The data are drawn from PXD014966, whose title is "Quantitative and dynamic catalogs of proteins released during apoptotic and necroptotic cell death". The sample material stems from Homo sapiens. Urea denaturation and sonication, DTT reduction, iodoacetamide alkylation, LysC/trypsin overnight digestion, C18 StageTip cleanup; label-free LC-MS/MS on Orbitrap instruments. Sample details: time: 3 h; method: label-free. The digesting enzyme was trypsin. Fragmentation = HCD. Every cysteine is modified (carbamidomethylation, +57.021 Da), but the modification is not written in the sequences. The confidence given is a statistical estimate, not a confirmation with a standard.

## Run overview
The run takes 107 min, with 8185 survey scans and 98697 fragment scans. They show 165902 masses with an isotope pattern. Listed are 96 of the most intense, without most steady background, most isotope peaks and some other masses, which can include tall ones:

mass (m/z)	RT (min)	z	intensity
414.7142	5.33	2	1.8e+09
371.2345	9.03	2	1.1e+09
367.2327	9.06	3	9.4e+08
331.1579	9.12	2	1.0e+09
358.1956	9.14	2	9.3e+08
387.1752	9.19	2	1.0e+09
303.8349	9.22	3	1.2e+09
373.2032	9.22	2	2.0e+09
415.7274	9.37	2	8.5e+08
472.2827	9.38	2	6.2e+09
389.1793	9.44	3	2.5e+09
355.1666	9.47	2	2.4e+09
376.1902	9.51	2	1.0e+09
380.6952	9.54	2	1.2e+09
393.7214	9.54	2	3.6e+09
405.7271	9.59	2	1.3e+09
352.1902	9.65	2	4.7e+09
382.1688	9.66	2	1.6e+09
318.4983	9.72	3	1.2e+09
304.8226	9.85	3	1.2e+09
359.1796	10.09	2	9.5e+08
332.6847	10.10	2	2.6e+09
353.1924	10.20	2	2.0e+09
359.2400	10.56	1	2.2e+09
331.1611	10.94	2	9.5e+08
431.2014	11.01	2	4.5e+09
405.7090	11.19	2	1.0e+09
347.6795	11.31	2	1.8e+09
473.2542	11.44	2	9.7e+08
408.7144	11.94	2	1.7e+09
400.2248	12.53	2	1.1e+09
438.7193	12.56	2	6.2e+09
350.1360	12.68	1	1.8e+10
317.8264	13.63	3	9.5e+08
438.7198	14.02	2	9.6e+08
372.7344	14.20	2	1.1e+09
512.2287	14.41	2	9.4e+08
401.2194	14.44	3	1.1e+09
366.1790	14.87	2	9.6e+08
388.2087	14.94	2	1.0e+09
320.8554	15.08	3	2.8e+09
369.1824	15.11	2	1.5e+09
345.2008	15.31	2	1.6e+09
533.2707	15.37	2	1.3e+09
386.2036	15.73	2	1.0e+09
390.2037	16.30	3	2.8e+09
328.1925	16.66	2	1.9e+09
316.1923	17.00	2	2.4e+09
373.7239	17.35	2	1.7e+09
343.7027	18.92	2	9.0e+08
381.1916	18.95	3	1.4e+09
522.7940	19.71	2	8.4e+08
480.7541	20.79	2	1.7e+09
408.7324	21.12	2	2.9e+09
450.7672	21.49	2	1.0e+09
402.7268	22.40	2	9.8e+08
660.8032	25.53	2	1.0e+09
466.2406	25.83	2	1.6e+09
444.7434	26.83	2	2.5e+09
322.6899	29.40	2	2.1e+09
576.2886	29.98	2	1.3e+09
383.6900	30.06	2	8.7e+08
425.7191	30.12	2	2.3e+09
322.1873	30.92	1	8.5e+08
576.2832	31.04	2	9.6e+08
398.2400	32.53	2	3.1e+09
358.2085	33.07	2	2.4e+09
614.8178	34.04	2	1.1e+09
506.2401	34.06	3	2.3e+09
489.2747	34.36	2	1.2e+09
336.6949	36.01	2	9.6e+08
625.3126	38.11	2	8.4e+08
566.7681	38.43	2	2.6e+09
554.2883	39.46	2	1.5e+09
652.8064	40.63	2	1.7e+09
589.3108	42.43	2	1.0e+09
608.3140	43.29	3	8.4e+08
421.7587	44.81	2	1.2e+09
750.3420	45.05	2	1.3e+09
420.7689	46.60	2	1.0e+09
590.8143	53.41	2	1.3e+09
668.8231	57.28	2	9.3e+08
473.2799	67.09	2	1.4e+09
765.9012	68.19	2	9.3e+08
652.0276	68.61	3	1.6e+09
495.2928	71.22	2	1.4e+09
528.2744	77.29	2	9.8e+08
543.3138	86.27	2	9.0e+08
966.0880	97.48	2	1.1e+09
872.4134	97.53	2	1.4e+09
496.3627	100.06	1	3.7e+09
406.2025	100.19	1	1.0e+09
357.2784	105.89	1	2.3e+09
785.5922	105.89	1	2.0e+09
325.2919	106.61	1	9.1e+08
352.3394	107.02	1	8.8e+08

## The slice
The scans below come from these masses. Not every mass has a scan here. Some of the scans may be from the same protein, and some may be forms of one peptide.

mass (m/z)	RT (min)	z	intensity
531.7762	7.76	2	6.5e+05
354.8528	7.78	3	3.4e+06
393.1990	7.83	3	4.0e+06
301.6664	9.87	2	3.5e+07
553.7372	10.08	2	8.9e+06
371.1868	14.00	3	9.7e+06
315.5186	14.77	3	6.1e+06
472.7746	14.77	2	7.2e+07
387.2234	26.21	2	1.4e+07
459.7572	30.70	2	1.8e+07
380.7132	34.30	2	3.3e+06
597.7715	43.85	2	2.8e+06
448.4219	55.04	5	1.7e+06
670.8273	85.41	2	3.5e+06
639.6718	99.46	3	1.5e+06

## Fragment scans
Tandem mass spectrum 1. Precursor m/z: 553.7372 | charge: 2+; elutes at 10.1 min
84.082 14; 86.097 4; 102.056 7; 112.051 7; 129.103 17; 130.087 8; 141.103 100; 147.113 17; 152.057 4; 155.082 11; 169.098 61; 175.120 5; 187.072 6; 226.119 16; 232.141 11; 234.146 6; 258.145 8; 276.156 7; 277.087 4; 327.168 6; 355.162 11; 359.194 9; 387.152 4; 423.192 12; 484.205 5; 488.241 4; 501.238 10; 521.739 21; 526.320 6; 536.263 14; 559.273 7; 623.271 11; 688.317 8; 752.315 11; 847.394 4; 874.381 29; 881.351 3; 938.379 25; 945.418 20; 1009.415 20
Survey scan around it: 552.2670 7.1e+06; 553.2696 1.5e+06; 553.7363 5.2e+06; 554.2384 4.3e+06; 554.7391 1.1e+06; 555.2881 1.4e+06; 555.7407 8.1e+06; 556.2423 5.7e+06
Hits: {"PAGEEAEM[Oxidation]EK": "99%"}
Protein: CapZ-interacting protein (RCSD1, Q6JBY9)
Peak annotations: [(84.082, "Imm-K-17"), (102.056, "Imm-E"), (129.103, "y1-18"), (130.087, "y1-17"), (141.103, "a2"), (147.113, "y1"), (169.098, "b2"), (187.072, "internal GE"), (226.119, "b3"), (258.145, "y2-18"), (276.156, "y2"), (277.087, "internal EM[Oxidation]"), (327.168, "a4"), (355.162, "b4"), (359.194, "y3-64"), (387.152, "internal AGEE"), (423.192, "y3"), (484.205, "b5"), (521.739, "p-64(2+)"), (559.273, "y5-64"), (623.271, "y5"), (688.317, "y6-64"), (752.315, "y6"), (874.381, "y8-64"), (881.351, "y7"), (938.379, "y8"), (945.418, "y9-64"), (1009.415, "y9")]

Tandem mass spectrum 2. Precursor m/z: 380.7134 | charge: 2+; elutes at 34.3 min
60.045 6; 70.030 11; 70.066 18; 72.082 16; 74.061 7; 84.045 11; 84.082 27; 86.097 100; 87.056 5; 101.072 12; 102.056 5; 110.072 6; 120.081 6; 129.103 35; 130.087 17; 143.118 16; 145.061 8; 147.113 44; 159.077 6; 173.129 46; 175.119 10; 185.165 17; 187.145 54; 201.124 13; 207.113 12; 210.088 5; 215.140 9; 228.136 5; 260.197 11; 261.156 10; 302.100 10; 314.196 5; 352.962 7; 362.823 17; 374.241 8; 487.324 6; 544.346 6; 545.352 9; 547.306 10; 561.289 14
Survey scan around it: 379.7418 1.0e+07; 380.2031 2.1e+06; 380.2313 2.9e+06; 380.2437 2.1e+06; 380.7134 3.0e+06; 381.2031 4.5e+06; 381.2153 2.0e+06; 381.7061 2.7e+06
Hits: {"N[Deamidated]GTLNIK": "85%"}
Protein: RNA cytidine acetyltransferase (NAT10, Q9H0A0)
Peak annotations: [(74.061, "Imm-T"), (84.082, "Imm-K-17"), (86.097, "Imm-L/I"), (87.056, "Imm-N"), (129.103, "y1-18"), (130.087, "y1-17"), (145.061, "a2"), (147.113, "y1"), (260.197, "y2"), (314.196, "y6-18(2+)"), (374.241, "y3"), (487.324, "y4")]

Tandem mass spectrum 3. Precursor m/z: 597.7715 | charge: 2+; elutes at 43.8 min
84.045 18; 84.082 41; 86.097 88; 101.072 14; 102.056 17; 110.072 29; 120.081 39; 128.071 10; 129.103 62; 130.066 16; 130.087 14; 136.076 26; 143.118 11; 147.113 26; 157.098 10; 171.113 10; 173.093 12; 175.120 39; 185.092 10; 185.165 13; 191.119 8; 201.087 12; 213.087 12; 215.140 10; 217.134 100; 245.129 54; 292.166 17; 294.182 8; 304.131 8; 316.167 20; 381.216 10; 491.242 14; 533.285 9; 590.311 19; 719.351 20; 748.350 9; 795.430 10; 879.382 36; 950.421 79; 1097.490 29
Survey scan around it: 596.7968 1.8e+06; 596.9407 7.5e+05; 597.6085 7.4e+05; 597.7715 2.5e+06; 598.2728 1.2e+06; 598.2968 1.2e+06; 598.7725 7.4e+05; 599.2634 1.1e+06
Hits: {"PFACEVCGVR": "90%"}
Peak annotations: [(84.045, "Imm-E-18"), (102.056, "Imm-E"), (120.081, "Imm-F"), (129.103, "internal GV-28"), (157.098, "internal GV"), (175.120, "y1"), (217.134, "a2"), (245.129, "b2"), (316.167, "b3"), (491.242, "y4"), (590.311, "y5"), (719.351, "y6"), (879.382, "y7"), (950.421, "y8"), (1097.490, "y9")]

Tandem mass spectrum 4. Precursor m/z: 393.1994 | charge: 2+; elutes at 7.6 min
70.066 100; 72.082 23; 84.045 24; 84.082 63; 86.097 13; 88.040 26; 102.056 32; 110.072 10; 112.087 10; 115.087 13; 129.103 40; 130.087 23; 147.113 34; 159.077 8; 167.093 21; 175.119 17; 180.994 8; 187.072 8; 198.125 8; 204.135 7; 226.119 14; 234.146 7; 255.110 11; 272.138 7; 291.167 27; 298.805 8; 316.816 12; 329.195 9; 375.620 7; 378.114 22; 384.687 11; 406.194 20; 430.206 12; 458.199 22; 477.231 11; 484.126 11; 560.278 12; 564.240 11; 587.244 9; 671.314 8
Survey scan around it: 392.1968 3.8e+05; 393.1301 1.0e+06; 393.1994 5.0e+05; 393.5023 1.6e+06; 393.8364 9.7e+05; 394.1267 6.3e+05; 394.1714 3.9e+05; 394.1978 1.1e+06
Hits: {"PQNQNGK": "90%"}
Protein: Nucleolin (NCL, P19338)
Peak annotations: [(70.066, "Imm-P"), (84.045, "Imm-Q-17"), (84.082, "Imm-K-17"), (129.103, "y1-18"), (130.087, "y1-17"), (147.113, "y1"), (198.125, "a2"), (204.135, "y2"), (226.119, "b2"), (384.687, "p-17(2+)"), (560.278, "y5"), (671.314, "y6-17")]

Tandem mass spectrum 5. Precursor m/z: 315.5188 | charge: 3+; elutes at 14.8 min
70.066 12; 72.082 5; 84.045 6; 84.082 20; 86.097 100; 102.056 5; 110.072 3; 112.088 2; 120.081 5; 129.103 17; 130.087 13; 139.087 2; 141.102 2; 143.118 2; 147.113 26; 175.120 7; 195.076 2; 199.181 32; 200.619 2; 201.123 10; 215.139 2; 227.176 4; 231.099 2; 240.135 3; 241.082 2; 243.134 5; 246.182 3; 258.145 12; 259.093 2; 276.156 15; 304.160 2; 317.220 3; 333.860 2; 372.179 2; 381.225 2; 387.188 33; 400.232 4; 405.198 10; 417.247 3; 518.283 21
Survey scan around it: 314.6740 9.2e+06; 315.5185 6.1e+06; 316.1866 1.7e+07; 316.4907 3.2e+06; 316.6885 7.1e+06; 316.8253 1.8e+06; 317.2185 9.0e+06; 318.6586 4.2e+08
Hits: {"KLEEGAAVK": "90%"}
Protein: CapZ-interacting protein (RCSD1, Q6JBY9)
Peak annotations: [(72.082, "Imm-V"), (84.045, "Imm-E-18"), (84.082, "Imm-K-17"), (86.097, "Imm-L/I"), (102.056, "Imm-E"), (129.103, "y1-18"), (130.087, "y1-17"), (147.113, "y1"), (246.182, "y2"), (317.220, "y3"), (372.179, "internal LEE")]

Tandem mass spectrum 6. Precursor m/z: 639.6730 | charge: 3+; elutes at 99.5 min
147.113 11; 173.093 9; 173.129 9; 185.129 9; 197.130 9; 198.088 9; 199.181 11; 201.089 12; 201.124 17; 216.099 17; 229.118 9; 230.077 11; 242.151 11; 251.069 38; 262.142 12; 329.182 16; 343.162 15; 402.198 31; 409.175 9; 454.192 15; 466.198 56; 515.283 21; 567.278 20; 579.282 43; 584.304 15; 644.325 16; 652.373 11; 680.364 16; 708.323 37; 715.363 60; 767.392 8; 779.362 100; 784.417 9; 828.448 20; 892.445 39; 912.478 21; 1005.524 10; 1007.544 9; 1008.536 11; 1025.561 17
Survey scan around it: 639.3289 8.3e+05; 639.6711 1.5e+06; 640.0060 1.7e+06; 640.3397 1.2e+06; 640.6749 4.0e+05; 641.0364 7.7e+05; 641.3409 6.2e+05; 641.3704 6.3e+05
Hits: {"GALDNLLSQLIAELGM[Oxidation]DK": "99%"}
Protein: E3 ubiquitin-protein ligase UBR4 (UBR4, Q5T4S7)
Peak annotations: [(147.113, "y1"), (173.093, "internal AE-28"), (173.129, "internal LS-28"), (185.129, "internal AL"), (198.088, "internal SQ-18"), (201.089, "internal AE"), (201.124, "internal LS"), (216.099, "internal SQ"), (229.118, "internal LD"), (230.077, "internal DN"), (242.151, "b3"), (262.142, "y2"), (329.182, "internal LSQ"), (343.162, "internal LDN"), (402.198, "y4-64"), (409.175, "y3"), (454.192, "b5-17"), (466.198, "y4"), (515.283, "y5-64"), (567.278, "b6-17"), (579.282, "y5"), (584.304, "b6"), (644.325, "y6-64"), (680.364, "b7-17"), (708.323, "y6"), (715.363, "y7-64"), (767.392, "b8-17"), (779.362, "y7"), (784.417, "b8"), (828.448, "y8-64"), (892.445, "y8"), (912.478, "b9"), (1005.524, "y9"), (1007.544, "b10-18"), (1008.536, "b10-17"), (1025.561, "b10")]

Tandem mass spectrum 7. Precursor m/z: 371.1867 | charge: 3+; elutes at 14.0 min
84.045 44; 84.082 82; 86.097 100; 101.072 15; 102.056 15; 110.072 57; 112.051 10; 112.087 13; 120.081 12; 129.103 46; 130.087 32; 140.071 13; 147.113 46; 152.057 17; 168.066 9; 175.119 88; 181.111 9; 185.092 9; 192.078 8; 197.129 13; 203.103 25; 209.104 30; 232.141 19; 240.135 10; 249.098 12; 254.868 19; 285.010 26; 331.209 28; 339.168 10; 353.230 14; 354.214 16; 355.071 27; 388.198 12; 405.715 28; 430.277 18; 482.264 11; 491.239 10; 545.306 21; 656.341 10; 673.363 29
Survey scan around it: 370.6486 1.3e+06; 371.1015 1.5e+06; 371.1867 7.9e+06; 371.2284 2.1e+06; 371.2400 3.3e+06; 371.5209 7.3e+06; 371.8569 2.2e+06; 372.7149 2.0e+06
Hits: {"TEAHQDVVGR": "99%"}
Protein: RNA cytidine acetyltransferase (NAT10, Q9H0A0)
Peak annotations: [(84.045, "Imm-E-18"), (101.072, "Imm-Q"), (102.056, "Imm-E"), (110.072, "Imm-H"), (112.087, "Imm-R-17"), (175.119, "y1"), (203.103, "a2"), (232.141, "y2"), (331.209, "y3"), (405.715, "y7(2+)"), (430.277, "y4"), (545.306, "y5"), (656.341, "y6-17"), (673.363, "y6")]

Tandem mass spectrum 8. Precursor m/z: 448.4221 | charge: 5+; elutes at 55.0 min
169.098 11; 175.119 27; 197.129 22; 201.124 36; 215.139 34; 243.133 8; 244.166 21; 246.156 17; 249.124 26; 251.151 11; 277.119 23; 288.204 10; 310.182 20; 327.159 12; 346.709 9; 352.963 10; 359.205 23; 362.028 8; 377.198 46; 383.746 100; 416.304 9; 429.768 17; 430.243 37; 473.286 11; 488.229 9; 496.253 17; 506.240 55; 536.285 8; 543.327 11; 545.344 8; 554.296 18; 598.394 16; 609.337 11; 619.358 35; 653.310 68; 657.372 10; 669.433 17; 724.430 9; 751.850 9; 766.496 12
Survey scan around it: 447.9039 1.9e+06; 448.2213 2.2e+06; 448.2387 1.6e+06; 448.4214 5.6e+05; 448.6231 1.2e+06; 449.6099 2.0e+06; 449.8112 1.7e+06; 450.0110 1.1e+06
Hits: {"DLIHTGVANDHEEDFELRK": "60%"}
Protein: Transportin-3 (TNPO3, Q9Y5L0), if the peptide is right
Peak annotations: [(201.124, "a2"), (346.709, "y5(2+)"), (416.304, "y3"), (545.344, "y4"), (751.850, "y12(2+)")]

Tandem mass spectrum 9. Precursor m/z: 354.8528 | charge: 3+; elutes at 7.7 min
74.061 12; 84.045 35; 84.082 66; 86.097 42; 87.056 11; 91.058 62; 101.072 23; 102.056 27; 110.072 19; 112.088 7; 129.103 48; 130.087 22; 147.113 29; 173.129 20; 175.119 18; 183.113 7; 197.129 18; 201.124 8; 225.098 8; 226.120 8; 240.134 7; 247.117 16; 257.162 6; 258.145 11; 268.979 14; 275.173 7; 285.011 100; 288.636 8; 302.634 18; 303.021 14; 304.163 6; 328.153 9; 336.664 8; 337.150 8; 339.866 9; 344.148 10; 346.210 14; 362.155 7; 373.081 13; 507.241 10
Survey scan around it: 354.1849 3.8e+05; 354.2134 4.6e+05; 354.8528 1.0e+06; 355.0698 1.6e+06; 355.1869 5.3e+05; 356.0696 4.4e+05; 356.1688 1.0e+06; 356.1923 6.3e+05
Hits: {"SHHNQLAQK": "99%"}
Protein: Nuclear migration protein nudC (NUDC, Q9Y266)
Peak annotations: [(74.061, "y1(2+)"), (84.045, "Imm-Q-17"), (84.082, "Imm-K-17"), (86.097, "Imm-L/I"), (87.056, "Imm-N"), (101.072, "Imm-Q"), (110.072, "Imm-H"), (129.103, "y1-18"), (130.087, "y1-17"), (147.113, "y1"), (225.098, "b2"), (257.162, "y2-18"), (258.145, "y2-17"), (275.173, "y2"), (302.634, "b5(2+)"), (344.148, "b3-18"), (346.210, "y3"), (362.155, "b3")]

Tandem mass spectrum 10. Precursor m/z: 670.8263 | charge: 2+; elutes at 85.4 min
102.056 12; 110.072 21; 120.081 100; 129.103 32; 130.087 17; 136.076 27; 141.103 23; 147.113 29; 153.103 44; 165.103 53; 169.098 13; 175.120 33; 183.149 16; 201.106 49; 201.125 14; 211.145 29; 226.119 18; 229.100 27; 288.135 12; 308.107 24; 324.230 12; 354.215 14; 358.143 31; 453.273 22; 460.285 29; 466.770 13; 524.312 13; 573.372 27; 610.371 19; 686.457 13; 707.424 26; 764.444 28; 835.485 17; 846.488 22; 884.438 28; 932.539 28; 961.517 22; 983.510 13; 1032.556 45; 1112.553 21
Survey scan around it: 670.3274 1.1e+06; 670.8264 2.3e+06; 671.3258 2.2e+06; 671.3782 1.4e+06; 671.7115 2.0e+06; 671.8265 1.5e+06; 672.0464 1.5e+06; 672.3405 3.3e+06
Hits: {"FCADCIITALR isolated at M+1": "85%"}
Peak annotations: [(120.081, "Imm-F"), (175.120, "y1"), (308.107, "b2"), (460.285, "y4"), (573.372, "y5"), (686.457, "y6"), (846.488, "y7"), (961.517, "y8"), (1032.556, "y9")]

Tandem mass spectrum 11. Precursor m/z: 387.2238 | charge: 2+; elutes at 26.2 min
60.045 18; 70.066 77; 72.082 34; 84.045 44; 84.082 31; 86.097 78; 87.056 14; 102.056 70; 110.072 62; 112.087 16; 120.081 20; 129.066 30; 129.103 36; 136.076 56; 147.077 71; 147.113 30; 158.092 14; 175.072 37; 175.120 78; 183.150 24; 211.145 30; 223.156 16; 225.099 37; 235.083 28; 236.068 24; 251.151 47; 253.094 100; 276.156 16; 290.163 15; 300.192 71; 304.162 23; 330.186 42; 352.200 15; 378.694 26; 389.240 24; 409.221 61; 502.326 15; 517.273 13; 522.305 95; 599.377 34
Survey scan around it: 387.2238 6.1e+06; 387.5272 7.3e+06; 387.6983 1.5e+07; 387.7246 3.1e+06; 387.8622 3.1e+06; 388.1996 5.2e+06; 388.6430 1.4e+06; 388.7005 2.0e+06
Hits: {"SSPLIEK": "98%"}
Protein: CapZ-interacting protein (RCSD1, Q6JBY9) (or a close relative)
Peak annotations: [(60.045, "a1"), (70.066, "Imm-P"), (84.045, "Imm-E-18"), (84.082, "Imm-K-17"), (86.097, "Imm-L/I"), (102.056, "Imm-E"), (129.103, "y1-18"), (147.077, "a2"), (147.113, "y1"), (175.072, "b2"), (276.156, "y2"), (300.192, "y5(2+)"), (389.240, "y3"), (502.326, "y4"), (599.377, "y5")]

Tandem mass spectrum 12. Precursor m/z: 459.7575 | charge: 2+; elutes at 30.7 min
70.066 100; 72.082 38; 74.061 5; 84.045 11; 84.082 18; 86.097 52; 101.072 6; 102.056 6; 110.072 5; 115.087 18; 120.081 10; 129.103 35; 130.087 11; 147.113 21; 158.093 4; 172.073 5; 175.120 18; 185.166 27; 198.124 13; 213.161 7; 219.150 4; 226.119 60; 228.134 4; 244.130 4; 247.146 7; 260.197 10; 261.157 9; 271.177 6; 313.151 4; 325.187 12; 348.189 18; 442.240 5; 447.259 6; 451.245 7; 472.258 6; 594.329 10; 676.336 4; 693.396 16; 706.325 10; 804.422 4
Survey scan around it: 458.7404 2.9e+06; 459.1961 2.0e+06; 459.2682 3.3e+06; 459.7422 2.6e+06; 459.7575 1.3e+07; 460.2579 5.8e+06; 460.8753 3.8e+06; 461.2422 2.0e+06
Hits: {"PQVFVSNK": "99%"}
Protein: Mannose-1-phosphate guanylyltransferase catalytic subunit beta (GMPPB, Q9Y5P6)
Peak annotations: [(70.066, "Imm-P"), (72.082, "Imm-V"), (84.045, "Imm-Q-17"), (84.082, "Imm-K-17"), (101.072, "Imm-Q"), (120.081, "Imm-F"), (129.103, "y1-18"), (130.087, "y1-17"), (147.113, "y1"), (198.124, "a2"), (219.150, "internal VF-28"), (226.119, "b2"), (228.134, "internal QV"), (244.130, "y2-17"), (247.146, "internal VF"), (261.157, "y2"), (325.187, "b3"), (348.189, "y3"), (447.259, "y4"), (451.245, "p-17(2+)"), (472.258, "b4"), (594.329, "y5"), (693.396, "y6"), (804.422, "y7-17")]

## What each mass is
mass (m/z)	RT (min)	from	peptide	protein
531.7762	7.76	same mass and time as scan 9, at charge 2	SHHNQLAQK	NUDC
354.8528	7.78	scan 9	SHHNQLAQK	NUDC
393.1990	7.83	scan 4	PQNQNGK	NCL
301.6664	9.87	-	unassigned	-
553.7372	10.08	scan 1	PAGEEAEM[Oxidation]EK	RCSD1
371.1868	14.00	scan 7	TEAHQDVVGR	NAT10
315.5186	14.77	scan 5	KLEEGAAVK	RCSD1
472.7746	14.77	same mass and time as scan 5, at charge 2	KLEEGAAVK	RCSD1
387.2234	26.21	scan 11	SSPLIEK	RCSD1 (or a close relative)
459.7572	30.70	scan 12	PQVFVSNK	GMPPB
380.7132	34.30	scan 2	N[Deamidated]GTLNIK	NAT10
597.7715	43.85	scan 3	PFACEVCGVR	-
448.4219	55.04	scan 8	DLIHTGVANDHEEDFELRK (uncertain)	TNPO3, if the peptide is right
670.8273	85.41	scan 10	FCADCIITALR isolated at M+1	-
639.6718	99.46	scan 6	GALDNLLSQLIAELGM[Oxidation]DK	UBR4

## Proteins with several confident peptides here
- Scans 1, 5 and 11: 3 peptides of CapZ-interacting protein (RCSD1, Q6JBY9). These scans cover residues 82-88, 304-313 and 338-346 of its 416 residues. 1 of the peptides could also come from a close relative.
- Scans 2 and 7: 2 peptides of RNA cytidine acetyltransferase (NAT10, Q9H0A0). These scans cover residues 82-88 and 173-182 of its 1025 residues.